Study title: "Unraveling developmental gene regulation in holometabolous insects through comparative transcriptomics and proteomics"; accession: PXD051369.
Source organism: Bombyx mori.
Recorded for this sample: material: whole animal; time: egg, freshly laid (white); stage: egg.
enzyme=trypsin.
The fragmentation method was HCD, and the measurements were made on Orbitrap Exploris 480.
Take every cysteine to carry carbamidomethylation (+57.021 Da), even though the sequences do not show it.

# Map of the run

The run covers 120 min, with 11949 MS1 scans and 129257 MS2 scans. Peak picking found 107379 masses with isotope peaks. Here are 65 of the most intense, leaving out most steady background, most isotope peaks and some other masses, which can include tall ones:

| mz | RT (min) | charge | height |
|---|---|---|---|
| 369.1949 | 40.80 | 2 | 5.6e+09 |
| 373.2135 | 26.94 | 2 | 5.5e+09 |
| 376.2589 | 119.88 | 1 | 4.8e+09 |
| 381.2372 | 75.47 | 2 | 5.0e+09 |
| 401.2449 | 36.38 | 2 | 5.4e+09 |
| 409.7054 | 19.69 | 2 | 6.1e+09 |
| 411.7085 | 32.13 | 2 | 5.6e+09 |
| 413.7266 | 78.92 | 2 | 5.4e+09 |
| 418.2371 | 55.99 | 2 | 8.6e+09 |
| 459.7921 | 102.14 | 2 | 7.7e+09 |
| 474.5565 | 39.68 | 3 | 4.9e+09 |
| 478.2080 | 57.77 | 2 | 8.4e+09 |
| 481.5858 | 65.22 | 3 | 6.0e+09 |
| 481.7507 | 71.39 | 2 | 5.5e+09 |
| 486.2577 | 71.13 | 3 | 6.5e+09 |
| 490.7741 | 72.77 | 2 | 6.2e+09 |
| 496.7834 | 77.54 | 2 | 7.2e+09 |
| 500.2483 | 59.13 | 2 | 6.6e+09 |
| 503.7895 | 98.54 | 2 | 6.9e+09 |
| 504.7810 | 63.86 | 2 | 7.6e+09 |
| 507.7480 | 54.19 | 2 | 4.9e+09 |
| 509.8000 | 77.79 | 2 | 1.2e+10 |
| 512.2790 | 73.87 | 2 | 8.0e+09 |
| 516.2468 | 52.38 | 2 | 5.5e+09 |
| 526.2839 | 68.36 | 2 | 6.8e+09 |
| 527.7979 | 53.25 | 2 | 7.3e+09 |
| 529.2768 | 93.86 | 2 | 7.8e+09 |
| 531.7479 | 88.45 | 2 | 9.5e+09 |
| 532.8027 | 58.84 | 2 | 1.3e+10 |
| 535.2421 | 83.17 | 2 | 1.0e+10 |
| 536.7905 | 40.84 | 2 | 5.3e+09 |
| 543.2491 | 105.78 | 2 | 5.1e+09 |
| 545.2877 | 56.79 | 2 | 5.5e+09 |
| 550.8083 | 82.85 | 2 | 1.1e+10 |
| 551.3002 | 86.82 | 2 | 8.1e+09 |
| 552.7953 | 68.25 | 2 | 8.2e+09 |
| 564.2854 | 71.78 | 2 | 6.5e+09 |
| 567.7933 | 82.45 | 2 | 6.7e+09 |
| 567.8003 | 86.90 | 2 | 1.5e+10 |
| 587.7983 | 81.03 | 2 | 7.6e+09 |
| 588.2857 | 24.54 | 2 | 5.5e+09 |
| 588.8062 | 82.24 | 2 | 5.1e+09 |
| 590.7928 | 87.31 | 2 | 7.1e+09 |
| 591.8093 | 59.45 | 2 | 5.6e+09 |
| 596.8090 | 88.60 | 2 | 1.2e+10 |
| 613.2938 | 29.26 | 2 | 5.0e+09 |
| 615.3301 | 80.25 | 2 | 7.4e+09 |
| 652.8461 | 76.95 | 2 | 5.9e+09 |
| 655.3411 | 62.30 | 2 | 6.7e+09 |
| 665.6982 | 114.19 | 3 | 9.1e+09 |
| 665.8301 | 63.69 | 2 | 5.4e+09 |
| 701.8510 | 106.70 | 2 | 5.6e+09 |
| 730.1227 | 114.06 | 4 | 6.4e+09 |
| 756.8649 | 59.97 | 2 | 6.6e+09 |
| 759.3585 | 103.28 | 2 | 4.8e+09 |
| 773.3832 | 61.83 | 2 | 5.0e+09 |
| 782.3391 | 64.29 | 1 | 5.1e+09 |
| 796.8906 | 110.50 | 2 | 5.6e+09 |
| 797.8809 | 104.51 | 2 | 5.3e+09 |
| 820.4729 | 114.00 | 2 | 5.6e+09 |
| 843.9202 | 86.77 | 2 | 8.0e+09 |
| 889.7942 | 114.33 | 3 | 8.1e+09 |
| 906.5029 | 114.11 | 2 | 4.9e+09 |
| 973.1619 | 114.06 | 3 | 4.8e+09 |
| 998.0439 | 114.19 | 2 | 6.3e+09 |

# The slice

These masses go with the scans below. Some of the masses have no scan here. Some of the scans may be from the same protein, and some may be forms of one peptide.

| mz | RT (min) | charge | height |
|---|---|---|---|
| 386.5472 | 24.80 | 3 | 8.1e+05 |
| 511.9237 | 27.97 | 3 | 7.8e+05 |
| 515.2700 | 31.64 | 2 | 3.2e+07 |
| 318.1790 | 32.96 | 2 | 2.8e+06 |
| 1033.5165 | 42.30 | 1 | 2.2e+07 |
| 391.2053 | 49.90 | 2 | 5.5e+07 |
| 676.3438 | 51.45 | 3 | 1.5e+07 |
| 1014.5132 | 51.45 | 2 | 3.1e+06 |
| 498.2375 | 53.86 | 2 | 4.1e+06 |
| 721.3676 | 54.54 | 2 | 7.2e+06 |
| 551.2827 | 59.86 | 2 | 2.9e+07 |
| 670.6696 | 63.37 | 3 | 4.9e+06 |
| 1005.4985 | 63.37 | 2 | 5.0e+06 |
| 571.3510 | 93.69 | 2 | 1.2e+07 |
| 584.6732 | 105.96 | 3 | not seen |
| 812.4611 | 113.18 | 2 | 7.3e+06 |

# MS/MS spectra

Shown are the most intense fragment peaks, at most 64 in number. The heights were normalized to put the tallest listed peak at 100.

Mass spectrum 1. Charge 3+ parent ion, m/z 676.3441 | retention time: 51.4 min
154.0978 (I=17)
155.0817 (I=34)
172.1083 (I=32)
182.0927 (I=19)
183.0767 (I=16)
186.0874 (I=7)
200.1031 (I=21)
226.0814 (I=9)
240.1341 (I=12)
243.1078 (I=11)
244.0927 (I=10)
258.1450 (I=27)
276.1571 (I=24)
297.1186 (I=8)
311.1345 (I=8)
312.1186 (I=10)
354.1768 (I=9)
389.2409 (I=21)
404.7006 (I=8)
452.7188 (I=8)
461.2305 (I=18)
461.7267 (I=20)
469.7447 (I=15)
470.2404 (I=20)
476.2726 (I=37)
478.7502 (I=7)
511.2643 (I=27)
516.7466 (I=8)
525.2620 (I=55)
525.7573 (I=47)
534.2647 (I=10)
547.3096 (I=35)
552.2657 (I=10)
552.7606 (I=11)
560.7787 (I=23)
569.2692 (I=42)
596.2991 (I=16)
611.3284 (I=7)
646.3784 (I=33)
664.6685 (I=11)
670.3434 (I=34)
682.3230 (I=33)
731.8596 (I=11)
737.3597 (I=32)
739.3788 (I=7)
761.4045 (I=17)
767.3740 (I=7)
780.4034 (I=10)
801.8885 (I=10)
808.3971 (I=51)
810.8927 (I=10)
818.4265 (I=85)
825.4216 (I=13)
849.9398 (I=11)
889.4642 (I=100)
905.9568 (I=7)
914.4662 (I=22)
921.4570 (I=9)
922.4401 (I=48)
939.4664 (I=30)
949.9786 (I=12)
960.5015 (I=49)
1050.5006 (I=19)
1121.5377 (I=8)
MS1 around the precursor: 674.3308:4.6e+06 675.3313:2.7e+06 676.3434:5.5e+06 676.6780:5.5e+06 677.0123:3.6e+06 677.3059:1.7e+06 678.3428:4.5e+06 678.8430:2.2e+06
Best hit: QAETRPAANQAAGDVASLEK, probability 99%
Source protein: Methionine--tRNA ligase, cytoplasmic (BmMRS, A0A0D6A6H2)
Fragment assignments: 276.16 (y2), 389.24 (y3), 476.27 (y4), 547.31 (y5), 646.38 (y6), 761.40 (y7), 818.43 (y8), 889.46 (y9), 960.50 (y10), 849.94 (y17^2+), 914.47 (y18^2+), 949.98 (y19^2+), 200.10 (b2), 825.42 (b8), 939.47 (b9), 470.24 (b9^2+), 534.26 (b10^2+), 258.15 (y2-H2O), 905.96 (y18-NH3^2+), 182.09 (b2-H2O), 183.08 (b2-NH3), 311.13 (b3-H2O), 312.12 (b3-NH3), 569.27 (b5-NH3), 737.36 (b7-NH3), 808.40 (b8-NH3), 404.70 (b8-NH3^2+), 921.46 (b9-H2O), 922.44 (b9-NH3), 461.23 (b9-H2O^2+), 461.73 (b9-NH3^2+), 1050.50 (b10-NH3), 525.26 (b10-H2O^2+), 525.76 (b10-NH3^2+), 1121.54 (b11-NH3), 560.78 (b11-H2O^2+), 596.30 (b12-H2O^2+), 682.32 (b14-H2O^2+), 731.86 (b15-H2O^2+), 767.37 (b16-H2O^2+), 810.89 (b17-H2O^2+), 172.11 (a2), 670.34 (precursor-H2O^3+), 186.09 (int AN), 240.13 (int PAA), 243.11 (int NQ), 244.09 (int AGD), 354.18 (int PAAN)

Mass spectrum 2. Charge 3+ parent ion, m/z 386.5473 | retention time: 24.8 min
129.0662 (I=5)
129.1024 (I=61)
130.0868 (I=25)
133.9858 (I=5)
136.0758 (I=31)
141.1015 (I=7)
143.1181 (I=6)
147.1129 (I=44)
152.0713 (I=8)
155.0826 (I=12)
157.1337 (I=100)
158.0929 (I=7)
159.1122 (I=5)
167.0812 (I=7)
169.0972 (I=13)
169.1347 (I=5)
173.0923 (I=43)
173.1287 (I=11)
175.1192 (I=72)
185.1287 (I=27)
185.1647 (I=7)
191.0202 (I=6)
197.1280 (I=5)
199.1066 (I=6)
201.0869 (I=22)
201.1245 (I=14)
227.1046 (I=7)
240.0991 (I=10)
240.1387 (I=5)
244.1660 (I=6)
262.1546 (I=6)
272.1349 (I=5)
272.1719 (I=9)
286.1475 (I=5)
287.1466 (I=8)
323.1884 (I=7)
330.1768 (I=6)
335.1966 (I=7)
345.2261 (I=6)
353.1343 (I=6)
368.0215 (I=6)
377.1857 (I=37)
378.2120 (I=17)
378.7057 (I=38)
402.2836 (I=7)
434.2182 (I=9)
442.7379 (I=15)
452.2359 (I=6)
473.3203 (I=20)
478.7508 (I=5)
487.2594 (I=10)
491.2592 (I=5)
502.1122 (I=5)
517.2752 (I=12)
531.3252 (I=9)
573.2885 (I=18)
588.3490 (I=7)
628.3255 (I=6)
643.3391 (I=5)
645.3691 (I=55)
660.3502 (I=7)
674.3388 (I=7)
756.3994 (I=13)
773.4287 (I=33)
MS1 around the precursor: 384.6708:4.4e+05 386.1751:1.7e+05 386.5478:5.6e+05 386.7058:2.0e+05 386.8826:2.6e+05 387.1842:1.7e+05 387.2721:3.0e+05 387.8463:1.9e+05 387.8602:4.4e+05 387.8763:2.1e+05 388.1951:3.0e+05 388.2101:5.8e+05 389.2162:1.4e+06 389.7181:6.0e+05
Best hit: AIAEQGDAVRK, probability 99%
Source protein: Methionine--tRNA ligase, cytoplasmic (BmMRS, A0A0D6A6H2)
Fragment assignments: 147.11 (y1), 402.28 (y3), 473.32 (y4), 588.35 (y5), 645.37 (y6), 323.19 (y6^2+), 773.43 (y7), 487.26 (y9^2+), 185.13 (b2), 129.10 (y1-H2O), 130.09 (y1-NH3), 756.40 (y7-NH3), 378.21 (y7-H2O^2+), 378.71 (y7-NH3^2+), 442.74 (y8-H2O^2+), 157.13 (a2), 173.09 (int AE-CO), 201.09 (int AE)

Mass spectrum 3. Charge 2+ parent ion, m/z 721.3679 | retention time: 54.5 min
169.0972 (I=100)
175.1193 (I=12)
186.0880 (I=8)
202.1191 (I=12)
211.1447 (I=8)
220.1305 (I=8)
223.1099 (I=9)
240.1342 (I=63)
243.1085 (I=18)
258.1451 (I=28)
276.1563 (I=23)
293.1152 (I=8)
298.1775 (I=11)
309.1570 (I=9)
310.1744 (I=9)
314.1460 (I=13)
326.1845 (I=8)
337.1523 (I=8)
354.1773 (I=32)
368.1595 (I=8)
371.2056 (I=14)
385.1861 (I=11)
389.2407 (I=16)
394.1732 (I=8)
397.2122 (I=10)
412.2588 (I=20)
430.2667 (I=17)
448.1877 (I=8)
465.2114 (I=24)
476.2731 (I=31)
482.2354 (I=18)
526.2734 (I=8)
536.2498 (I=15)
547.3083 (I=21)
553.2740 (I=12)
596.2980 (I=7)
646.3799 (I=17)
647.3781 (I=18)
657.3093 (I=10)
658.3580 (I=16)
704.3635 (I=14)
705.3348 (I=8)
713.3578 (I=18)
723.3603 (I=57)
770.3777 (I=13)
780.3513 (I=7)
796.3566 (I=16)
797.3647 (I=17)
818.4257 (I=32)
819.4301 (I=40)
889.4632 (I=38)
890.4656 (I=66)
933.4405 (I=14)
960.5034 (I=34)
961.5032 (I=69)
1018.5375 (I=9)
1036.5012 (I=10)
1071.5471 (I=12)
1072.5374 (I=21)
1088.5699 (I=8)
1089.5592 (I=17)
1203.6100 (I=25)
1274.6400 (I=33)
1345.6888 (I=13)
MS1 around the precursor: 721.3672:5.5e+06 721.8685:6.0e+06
Against scan 1, the neutral mass is about 585.29 Da lighter. The peaks in common include that scan's y2, y3, y4, y5, y6, y8, y9 and y10. Moved by the same mass: scan 1's b8 to 240.13 (b3 here), b9 to 354.18 (b4 here).
Best hit: PAANQAAGDVASLEK, probability 99%
Source protein: Methionine--tRNA ligase, cytoplasmic (BmMRS, A0A0D6A6H2)
Fragment assignments: 276.16 (y2), 389.24 (y3), 476.27 (y4), 547.31 (y5), 646.38 (y6), 818.43 (y8), 889.46 (y9), 960.50 (y10), 1088.57 (y11), 169.10 (b2), 240.13 (b3), 354.18 (b4), 482.24 (b5), 553.27 (b6), 796.36 (b9), 258.15 (y2-H2O), 337.15 (b4-NH3), 465.21 (b5-NH3), 536.25 (b6-NH3), 326.18 (a4), 186.09 (int AN), 243.11 (int NQ), 314.15 (int ANQ), 385.19 (int AANQ)

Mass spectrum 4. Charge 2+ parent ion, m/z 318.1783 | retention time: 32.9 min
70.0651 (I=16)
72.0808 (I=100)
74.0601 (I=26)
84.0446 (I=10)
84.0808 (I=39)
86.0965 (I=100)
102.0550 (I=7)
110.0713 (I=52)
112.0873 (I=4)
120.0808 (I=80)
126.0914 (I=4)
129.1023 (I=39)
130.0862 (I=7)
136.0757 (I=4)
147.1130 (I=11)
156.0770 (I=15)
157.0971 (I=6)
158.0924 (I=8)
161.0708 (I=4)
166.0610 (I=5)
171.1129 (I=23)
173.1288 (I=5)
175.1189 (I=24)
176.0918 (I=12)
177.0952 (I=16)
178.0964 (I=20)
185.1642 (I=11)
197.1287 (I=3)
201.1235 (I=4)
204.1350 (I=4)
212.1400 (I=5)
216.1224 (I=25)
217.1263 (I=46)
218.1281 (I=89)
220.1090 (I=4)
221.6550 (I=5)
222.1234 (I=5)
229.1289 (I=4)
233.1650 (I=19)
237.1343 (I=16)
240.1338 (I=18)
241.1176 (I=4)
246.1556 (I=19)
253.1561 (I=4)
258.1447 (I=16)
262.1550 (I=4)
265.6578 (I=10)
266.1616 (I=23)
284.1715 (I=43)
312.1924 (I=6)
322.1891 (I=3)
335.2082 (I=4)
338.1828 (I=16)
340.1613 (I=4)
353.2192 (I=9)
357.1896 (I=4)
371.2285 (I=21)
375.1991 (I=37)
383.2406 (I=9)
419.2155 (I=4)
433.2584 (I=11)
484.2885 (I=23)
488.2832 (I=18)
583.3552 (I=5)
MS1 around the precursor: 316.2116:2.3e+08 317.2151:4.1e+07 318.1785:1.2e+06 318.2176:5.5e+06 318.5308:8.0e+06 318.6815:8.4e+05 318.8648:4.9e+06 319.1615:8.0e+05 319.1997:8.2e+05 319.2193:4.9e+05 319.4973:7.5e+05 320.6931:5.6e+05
Best hit: unidentified

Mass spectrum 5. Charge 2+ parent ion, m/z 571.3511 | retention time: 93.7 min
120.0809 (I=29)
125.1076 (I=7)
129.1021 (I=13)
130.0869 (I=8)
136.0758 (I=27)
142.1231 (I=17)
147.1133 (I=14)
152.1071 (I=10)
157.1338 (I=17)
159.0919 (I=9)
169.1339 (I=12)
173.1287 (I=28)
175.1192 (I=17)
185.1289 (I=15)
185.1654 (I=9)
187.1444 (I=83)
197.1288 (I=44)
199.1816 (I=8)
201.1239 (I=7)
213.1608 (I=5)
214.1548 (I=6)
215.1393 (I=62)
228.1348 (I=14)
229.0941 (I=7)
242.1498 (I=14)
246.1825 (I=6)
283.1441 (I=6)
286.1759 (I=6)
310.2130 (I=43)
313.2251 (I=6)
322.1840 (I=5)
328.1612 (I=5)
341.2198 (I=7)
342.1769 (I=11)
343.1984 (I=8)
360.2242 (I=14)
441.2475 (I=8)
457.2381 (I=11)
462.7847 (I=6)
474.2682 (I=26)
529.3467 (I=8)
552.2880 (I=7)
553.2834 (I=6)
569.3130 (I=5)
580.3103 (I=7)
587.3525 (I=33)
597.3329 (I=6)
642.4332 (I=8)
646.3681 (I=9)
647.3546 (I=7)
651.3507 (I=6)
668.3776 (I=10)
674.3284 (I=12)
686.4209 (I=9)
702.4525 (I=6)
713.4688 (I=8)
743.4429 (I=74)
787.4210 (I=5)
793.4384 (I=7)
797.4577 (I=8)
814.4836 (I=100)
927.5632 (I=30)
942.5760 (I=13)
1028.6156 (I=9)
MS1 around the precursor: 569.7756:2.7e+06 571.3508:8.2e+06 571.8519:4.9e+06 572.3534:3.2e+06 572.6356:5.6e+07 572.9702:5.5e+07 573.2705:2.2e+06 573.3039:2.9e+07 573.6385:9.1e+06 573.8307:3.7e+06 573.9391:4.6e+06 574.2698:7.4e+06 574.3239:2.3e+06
Best hit: LTIAGVLNNVK, probability 99%
Source protein: Major facilitator superfamily (MFS) profile domain-containing protein (A0A8R2AR35)
Fragment assignments: 147.11 (y1), 246.18 (y2), 360.22 (y3), 474.27 (y4), 587.35 (y5), 686.42 (y6), 743.44 (y7), 814.48 (y8), 927.56 (y9), 1028.62 (y10), 215.14 (b2), 129.10 (y1-H2O), 130.09 (y1-NH3), 343.20 (y3-NH3), 457.24 (y4-NH3), 797.46 (y8-NH3), 197.13 (b2-H2O), 310.21 (b3-H2O), 187.14 (a2), 157.13 (int IA-CO), 185.13 (int IA), 185.17 (int VL-CO), 213.16 (int VL), 228.13 (int LN), 229.09 (int NN), 242.15 (int IAG), 286.18 (int TIA), 328.16 (int NNV), 341.22 (int IAGV), 342.18 (int LNN), 441.25 (int VLNN)

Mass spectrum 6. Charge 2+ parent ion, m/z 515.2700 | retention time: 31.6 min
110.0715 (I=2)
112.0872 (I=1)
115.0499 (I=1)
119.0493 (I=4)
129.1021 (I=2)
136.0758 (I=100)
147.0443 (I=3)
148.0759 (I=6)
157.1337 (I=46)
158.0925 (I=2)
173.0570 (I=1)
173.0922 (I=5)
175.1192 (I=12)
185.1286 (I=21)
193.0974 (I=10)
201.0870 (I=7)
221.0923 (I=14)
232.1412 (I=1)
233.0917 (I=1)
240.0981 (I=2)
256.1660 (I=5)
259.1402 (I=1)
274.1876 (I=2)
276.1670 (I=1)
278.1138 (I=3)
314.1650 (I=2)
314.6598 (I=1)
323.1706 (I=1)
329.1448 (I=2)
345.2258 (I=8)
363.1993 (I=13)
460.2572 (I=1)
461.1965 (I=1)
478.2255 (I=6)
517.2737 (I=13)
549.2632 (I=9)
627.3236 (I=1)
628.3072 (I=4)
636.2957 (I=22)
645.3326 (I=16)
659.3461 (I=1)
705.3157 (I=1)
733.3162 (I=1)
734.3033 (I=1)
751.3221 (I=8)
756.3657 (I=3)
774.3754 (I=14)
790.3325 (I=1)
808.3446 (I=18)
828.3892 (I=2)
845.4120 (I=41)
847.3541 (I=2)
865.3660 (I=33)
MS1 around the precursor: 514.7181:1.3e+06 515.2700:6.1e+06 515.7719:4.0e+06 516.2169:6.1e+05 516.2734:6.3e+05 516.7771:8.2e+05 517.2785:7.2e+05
Relative to scan 2, the neutral mass is about 128.09 Da lighter. The peaks in common include scan 2's b2. Shifted by that mass, divided by the ion's charge: scan 2's y3 to 274.19 (y2 here), y4 to 345.23 (y3 here), y5 to 460.26 (y4 here), y6 to 517.27 (y5 here), y6^2+ to 259.14 (y5^2+ here).
Best hit: AIAEQGDAVR, probability 99%
Source protein: Methionine--tRNA ligase, cytoplasmic (BmMRS, A0A0D6A6H2)
Fragment assignments: 175.12 (y1), 274.19 (y2), 345.23 (y3), 460.26 (y4), 517.27 (y5), 259.14 (y5^2+), 645.33 (y6), 323.17 (y6^2+), 774.38 (y7), 845.41 (y8), 185.13 (b2), 256.17 (b3), 158.09 (y1-NH3), 627.32 (y6-H2O), 628.31 (y6-NH3), 314.17 (y6-H2O^2+), 314.66 (y6-NH3^2+), 828.39 (y8-NH3), 157.13 (a2), 173.06 (int GD), 173.09 (int AE-CO), 201.09 (int AE), 329.14 (int AEQ), 112.09 (imm(R-NH3))

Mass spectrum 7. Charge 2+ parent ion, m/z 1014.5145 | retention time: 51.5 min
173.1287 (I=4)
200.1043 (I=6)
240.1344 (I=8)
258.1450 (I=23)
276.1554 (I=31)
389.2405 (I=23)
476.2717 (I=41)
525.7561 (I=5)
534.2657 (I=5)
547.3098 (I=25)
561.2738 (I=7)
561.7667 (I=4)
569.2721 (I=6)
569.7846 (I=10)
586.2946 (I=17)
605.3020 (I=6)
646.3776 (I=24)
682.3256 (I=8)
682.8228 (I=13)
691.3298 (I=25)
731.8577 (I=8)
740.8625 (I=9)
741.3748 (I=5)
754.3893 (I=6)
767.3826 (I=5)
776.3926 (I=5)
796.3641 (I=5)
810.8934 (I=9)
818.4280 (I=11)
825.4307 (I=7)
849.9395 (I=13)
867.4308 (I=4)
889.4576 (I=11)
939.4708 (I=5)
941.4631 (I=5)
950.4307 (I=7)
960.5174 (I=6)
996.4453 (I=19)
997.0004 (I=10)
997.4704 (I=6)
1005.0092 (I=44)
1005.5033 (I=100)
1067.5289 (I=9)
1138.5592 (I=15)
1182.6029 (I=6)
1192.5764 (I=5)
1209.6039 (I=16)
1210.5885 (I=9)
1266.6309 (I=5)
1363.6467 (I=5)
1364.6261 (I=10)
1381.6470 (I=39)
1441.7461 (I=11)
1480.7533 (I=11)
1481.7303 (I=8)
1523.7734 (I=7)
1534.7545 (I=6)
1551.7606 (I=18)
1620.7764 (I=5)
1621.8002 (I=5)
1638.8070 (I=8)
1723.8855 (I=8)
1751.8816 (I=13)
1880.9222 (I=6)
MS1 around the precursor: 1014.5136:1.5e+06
Best hit: QAETRPAANQAAGDVASLEK isolated at M+1, probability 99%
Source protein: Methionine--tRNA ligase, cytoplasmic (BmMRS, A0A0D6A6H2)
Fragment assignments: 276.16 (y2), 389.24 (y3), 476.27 (y4), 547.31 (y5), 646.38 (y6), 818.43 (y8), 889.46 (y9), 960.52 (y10), 1441.75 (y15), 849.94 (y17^2+), 200.10 (b2), 586.29 (b5), 754.39 (b7), 825.43 (b8), 939.47 (b9), 1067.53 (b10), 534.27 (b10^2+), 1138.56 (b11), 569.78 (b11^2+), 1209.60 (b12), 605.30 (b12^2+), 1266.63 (b13), 1381.65 (b14), 691.33 (b14^2+), 740.86 (b15^2+), 1551.76 (b16), 776.39 (b16^2+), 1638.81 (b17), 1751.88 (b18), 1880.92 (b19), 258.15 (y2-H2O), 941.46 (y19-NH3^2+), 569.27 (b5-NH3), 525.76 (b10-NH3^2+), 561.27 (b11-NH3^2+), 1192.58 (b12-NH3), 1363.65 (b14-H2O), 1364.63 (b14-NH3), 682.33 (b14-H2O^2+), 682.82 (b14-NH3^2+), 731.86 (b15-H2O^2+), 1534.75 (b16-NH3), 767.38 (b16-H2O^2+), 1620.78 (b17-H2O), 810.89 (b17-H2O^2+), 867.43 (b18-H2O^2+), 1723.89 (a18), 1005.01 (precursor-H2O^2+), 1005.50 (precursor-NH3^2+), 240.13 (int PAA)

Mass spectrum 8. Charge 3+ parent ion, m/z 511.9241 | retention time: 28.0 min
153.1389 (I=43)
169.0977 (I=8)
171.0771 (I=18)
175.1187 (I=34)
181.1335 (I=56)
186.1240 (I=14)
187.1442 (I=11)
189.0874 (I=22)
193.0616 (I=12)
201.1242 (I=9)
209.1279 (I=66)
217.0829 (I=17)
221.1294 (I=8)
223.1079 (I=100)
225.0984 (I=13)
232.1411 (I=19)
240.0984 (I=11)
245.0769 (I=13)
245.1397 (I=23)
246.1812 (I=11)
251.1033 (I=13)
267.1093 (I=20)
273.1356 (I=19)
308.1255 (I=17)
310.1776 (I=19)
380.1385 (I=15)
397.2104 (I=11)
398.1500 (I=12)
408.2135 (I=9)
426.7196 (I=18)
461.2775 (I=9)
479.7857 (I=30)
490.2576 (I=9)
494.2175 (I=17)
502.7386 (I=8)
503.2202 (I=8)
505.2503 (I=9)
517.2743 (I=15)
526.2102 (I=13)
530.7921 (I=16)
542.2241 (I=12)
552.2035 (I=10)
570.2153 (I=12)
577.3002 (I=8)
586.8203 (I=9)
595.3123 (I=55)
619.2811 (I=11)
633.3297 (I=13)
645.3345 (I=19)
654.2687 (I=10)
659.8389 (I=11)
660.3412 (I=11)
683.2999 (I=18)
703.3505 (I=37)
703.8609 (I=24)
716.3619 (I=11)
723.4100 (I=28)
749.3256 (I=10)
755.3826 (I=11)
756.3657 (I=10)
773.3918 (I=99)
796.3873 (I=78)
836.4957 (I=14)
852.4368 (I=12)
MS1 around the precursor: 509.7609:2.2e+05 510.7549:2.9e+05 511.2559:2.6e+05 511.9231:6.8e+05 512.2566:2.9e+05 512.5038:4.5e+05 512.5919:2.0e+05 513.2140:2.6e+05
Best hit: GASEESHIKPTSYK, probability 90%
Source protein: Major facilitator superfamily (MFS) profile domain-containing protein (A0A8R2AR35)
Fragment assignments: 310.18 (y2), 397.21 (y3), 595.31 (y5), 723.41 (y6), 836.50 (y7), 530.79 (y9^2+), 659.84 (y11^2+), 703.35 (y12^2+), 577.30 (y5-H2O), 660.34 (y11^2+ M+1)

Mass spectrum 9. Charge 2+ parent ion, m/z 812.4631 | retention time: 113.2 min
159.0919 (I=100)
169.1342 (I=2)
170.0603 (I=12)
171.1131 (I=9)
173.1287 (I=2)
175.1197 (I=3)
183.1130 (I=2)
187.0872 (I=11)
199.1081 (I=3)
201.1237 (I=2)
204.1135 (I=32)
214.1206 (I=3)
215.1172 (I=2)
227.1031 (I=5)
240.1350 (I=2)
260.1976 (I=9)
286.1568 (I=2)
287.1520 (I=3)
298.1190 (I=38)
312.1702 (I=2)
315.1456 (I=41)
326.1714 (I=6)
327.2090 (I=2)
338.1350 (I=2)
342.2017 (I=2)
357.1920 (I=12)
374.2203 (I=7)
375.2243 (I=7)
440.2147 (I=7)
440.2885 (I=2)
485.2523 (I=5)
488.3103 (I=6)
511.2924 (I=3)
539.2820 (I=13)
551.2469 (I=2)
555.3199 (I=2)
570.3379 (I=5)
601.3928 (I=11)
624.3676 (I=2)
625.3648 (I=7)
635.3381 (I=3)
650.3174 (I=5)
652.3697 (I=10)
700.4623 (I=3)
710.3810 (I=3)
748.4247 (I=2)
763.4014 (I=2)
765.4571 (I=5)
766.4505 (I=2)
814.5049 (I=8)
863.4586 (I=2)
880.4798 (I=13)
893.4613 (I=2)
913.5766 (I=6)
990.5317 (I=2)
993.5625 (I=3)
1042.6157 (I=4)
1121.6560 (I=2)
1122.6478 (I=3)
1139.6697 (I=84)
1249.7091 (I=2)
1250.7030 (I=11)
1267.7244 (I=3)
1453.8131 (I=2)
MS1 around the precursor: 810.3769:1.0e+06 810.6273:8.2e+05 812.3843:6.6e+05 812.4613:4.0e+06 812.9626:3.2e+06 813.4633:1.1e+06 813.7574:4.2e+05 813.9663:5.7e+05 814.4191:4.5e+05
Best hit: AVWQPEVNVLLDLK, probability 99%
Source protein: Methionine--tRNA ligase, cytoplasmic (BmMRS, A0A0D6A6H2)
Fragment assignments: 260.20 (y2), 375.22 (y3), 488.31 (y4), 601.39 (y5), 700.46 (y6), 814.50 (y7), 913.58 (y8), 1042.62 (y9), 1139.67 (y10), 570.34 (y10^2+), 1267.72 (y11), 1453.81 (y12), 171.11 (b2), 357.19 (b3), 485.25 (b4), 1121.66 (y10-H2O), 1122.65 (y10-NH3), 1250.70 (y11-NH3), 625.36 (y11-H2O^2+), 199.11 (int PE-CO), 214.12 (int VN), 227.10 (int PE), 286.16 (int VW), 287.15 (int WQ-CO), 315.15 (int WQ), 326.17 (int PEV), 342.20 (int LLD), 440.21 (int PEVN), 440.29 (int NVLL), 539.28 (int PEVNV), 652.37 (int PEVNVL), 159.09 (imm(W))

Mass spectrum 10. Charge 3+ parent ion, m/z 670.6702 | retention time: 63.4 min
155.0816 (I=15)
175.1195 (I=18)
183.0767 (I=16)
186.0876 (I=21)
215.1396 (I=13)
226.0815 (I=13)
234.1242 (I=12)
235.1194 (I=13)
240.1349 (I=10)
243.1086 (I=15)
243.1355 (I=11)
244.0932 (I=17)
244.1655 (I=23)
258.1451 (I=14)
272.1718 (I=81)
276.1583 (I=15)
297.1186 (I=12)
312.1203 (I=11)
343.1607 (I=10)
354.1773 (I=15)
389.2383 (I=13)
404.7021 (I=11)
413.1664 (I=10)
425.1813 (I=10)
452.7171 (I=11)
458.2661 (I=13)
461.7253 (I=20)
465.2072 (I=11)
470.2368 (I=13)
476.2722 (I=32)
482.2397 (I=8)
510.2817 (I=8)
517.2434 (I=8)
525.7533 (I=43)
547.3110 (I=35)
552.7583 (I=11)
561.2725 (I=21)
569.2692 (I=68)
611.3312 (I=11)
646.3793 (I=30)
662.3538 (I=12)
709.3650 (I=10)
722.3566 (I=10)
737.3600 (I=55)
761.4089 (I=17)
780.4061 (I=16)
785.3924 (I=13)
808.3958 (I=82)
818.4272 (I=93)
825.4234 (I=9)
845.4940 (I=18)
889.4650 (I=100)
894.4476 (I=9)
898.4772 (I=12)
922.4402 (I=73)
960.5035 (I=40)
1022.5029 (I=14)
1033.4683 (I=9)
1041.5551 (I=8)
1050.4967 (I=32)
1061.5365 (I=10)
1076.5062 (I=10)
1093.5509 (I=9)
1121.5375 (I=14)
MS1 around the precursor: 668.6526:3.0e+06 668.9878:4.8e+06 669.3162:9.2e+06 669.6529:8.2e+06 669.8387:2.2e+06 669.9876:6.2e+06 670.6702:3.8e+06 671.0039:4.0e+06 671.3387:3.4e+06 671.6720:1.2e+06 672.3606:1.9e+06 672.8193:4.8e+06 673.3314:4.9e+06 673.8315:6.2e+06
Against scan 1, the neutral mass is about 17.02 Da lighter. The peaks in common include that scan's y3, y4, y5, y6, y7, y8, y9 and y10. Shifted by that mass, divided by the ion's charge: that scan's b2 to 183.08, b8 to 808.40, b9 to 922.44, b9^2+ to 461.73, b10^2+ to 525.75.
Best hit: (-17.03)-QAETRPAANQAAGDVASLEK, probability 99%
Source protein: Methionine--tRNA ligase, cytoplasmic (BmMRS, A0A0D6A6H2)
Fragment assignments: 276.16 (y2), 389.24 (y3), 476.27 (y4), 547.31 (y5), 646.38 (y6), 761.41 (y7), 818.43 (y8), 889.47 (y9), 960.50 (y10), 183.08 (b2), 312.12 (b3), 413.17 (b4), 569.27 (b5), 737.36 (b7), 808.40 (b8), 404.70 (b8^2+), 922.44 (b9), 461.73 (b9^2+), 1050.50 (b10), 525.75 (b10^2+), 1121.54 (b11), 561.27 (b11^2+), 258.15 (y2-H2O), 458.27 (y4-H2O), 452.72 (b9-H2O^2+), 1033.47 (b10-NH3), 517.24 (b10-NH3^2+), 552.76 (b11-NH3^2+), 155.08 (a2), 709.37 (a7), 780.41 (a8), 894.45 (a9), 1022.50 (a10), 186.09 (int AN), 215.14 (int LE-CO), 240.13 (int PAA), 243.11 (int NQ), 243.14 (int LE), 244.09 (int AGD), 343.16 (int AGDV), 354.18 (int PAAN), 482.24 (int PAANQ)

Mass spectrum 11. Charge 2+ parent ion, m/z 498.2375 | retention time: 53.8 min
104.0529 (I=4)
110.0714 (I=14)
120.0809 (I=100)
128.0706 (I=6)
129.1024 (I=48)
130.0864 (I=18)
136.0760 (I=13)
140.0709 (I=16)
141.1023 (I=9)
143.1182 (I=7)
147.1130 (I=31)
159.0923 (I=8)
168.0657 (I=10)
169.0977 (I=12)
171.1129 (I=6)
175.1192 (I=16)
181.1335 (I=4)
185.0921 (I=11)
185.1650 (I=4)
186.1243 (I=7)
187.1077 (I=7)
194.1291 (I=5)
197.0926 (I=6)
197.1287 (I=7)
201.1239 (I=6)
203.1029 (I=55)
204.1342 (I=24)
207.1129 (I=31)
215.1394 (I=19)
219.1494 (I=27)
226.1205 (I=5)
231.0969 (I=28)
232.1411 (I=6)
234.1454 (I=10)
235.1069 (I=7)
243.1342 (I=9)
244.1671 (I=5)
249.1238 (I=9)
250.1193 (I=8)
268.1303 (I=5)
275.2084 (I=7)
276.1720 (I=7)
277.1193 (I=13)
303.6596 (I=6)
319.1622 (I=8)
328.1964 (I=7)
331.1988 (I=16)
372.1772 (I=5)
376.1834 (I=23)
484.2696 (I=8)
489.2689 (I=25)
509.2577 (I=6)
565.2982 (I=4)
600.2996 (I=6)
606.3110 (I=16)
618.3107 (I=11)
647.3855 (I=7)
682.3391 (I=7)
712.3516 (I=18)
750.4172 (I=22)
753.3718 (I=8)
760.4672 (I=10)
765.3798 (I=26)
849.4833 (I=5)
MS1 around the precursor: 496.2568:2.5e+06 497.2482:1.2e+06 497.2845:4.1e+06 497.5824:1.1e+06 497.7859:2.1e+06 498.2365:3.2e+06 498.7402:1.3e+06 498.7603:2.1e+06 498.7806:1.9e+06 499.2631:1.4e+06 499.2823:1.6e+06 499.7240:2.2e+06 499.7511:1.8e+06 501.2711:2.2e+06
Best hit: TEFEIGDGK, probability 99%
Source protein: Major facilitator superfamily (MFS) profile domain-containing protein (A0A8R2AR35)
Fragment assignments: 147.11 (y1), 204.13 (y2), 319.16 (y3), 376.18 (y4), 489.27 (y5), 618.31 (y6), 765.38 (y7), 231.10 (b2), 129.10 (y1-H2O), 130.09 (y1-NH3), 186.12 (y2-H2O), 187.11 (y2-NH3), 600.30 (y6-H2O), 203.10 (a2), 143.12 (int IG-CO), 171.11 (int IG), 215.14 (int EI-CO), 243.13 (int EI), 249.12 (int EF-CO), 277.12 (int EF), 120.08 (imm(F))

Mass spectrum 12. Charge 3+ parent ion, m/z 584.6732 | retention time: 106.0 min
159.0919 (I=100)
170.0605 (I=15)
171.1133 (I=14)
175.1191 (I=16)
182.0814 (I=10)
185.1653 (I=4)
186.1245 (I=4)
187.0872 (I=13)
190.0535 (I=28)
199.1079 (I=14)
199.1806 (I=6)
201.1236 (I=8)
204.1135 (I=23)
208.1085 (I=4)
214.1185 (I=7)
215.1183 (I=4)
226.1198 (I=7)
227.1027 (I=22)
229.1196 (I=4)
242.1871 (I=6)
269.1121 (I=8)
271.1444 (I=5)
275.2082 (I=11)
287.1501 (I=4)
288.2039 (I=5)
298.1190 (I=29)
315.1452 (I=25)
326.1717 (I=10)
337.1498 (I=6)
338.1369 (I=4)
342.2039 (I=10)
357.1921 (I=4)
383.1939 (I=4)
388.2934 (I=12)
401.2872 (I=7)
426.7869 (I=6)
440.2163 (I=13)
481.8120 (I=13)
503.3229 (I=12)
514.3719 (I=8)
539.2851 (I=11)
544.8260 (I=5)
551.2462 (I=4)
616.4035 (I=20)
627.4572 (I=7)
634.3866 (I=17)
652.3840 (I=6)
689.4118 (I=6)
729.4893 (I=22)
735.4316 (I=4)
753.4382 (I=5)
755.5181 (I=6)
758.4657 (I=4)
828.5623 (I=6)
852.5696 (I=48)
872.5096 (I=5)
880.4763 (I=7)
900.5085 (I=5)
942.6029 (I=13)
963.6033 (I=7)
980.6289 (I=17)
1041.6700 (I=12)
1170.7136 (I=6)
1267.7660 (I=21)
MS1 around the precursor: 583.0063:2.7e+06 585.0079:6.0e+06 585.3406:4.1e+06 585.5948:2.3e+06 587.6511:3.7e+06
Against scan 9, this peptide measures about 128.09 Da heavier. Shared peaks include that scan's b2 and b3. Moved by the same mass: scan 9's y2 to 388.29 (y3 here), y3 to 503.32 (y4 here), y4 to 616.40 (y5 here), y5 to 729.49 (y6 here), y6 to 828.56 (y7 here).
Best hit: AVWQPEVNVLLDLKK, probability 99%
Source protein: Methionine--tRNA ligase, cytoplasmic (BmMRS, A0A0D6A6H2)
Fragment assignments: 275.21 (y2), 388.29 (y3), 503.32 (y4), 616.40 (y5), 729.49 (y6), 828.56 (y7), 942.60 (y8), 1041.67 (y9), 1170.71 (y10), 1267.77 (y11), 634.39 (y11^2+), 171.11 (b2), 357.19 (b3), 689.41 (y12-H2O^2+), 326.17 (int PEV), 342.20 (int LLD), 440.22 (int PEVN), 539.29 (int PEVNV), 159.09 (imm(W))

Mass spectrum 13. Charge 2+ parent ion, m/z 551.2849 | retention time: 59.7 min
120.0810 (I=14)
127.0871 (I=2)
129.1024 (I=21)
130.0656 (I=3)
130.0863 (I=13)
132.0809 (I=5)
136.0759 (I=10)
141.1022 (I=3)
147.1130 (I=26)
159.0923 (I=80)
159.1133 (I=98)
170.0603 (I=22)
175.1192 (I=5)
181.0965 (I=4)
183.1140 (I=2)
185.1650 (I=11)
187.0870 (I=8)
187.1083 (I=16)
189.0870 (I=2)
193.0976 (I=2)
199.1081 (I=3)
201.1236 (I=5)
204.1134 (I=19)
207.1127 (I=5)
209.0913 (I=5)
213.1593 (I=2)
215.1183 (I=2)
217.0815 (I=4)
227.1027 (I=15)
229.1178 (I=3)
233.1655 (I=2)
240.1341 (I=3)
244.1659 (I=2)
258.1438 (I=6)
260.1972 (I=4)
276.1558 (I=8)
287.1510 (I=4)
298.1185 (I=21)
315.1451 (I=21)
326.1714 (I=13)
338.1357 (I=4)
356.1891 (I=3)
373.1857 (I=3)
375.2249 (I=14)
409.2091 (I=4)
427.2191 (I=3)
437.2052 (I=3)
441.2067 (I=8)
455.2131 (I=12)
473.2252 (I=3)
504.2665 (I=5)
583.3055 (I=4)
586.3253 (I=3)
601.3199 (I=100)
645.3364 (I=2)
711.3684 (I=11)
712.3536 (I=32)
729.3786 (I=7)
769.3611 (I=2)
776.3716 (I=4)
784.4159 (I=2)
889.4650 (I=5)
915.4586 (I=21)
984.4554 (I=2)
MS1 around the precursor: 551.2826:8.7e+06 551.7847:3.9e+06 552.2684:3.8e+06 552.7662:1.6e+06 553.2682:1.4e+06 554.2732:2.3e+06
Best hit: SVWQPEVEK, probability 99%
Source protein: Methionine--tRNA ligase, cytoplasmic (BmMRS, A0A0D6A6H2)
Fragment assignments: 147.11 (y1), 276.16 (y2), 375.22 (y3), 504.27 (y4), 601.32 (y5), 729.38 (y6), 915.46 (y7), 187.11 (b2), 373.19 (b3), 129.10 (y1-H2O), 130.09 (y1-NH3), 258.14 (y2-H2O), 583.31 (y5-H2O), 711.37 (y6-H2O), 712.35 (y6-NH3), 356.19 (y6-H2O^2+), 159.11 (a2), 199.11 (int PE-CO), 201.12 (int EV-CO), 209.09 (int PE-H2O), 227.10 (int PE), 229.12 (int EV), 287.15 (int WQ-CO), 315.15 (int WQ), 326.17 (int PEV), 455.21 (int PEVE), 159.09 (imm(W))

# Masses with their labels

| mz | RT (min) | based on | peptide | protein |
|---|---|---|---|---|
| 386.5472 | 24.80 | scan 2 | AIAEQGDAVRK | BmMRS |
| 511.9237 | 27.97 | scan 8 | GASEESHIKPTSYK | Major facilitator superfamily (MFS) profile domain-containing protein (A0A8R2AR35) |
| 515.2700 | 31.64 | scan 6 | AIAEQGDAVR | BmMRS |
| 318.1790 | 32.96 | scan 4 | no label | - |
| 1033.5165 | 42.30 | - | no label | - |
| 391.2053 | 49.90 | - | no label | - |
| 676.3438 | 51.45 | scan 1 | QAETRPAANQAAGDVASLEK | BmMRS |
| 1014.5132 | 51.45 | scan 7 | QAETRPAANQAAGDVASLEK isolated at M+1 | BmMRS |
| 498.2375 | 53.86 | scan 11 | TEFEIGDGK | Major facilitator superfamily (MFS) profile domain-containing protein (A0A8R2AR35) |
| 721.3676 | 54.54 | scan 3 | PAANQAAGDVASLEK | BmMRS |
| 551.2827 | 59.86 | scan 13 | SVWQPEVEK | BmMRS |
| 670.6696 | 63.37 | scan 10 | (-17.03)-QAETRPAANQAAGDVASLEK | BmMRS |
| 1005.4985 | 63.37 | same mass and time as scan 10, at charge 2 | (-17.03)-QAETRPAANQAAGDVASLEK | BmMRS |
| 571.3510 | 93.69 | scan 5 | LTIAGVLNNVK | Major facilitator superfamily (MFS) profile domain-containing protein (A0A8R2AR35) |
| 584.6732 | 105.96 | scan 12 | AVWQPEVNVLLDLKK | BmMRS |
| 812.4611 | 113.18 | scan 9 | AVWQPEVNVLLDLK | BmMRS |

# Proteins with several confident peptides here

- Scans 1, 2, 3, 6, 7, 9, 10, 12 and 13: 7 peptides of Methionine--tRNA ligase, cytoplasmic (BmMRS, A0A0D6A6H2). These scans cover residues 837-847, 856-864, 878-897 and 978-992 of its 1001 residues.
- Scans 5, 8 and 11: 3 peptides of Major facilitator superfamily (MFS) profile domain-containing protein (A0A8R2AR35). These scans cover residues 65-84 and 230-243 of its 501 residues.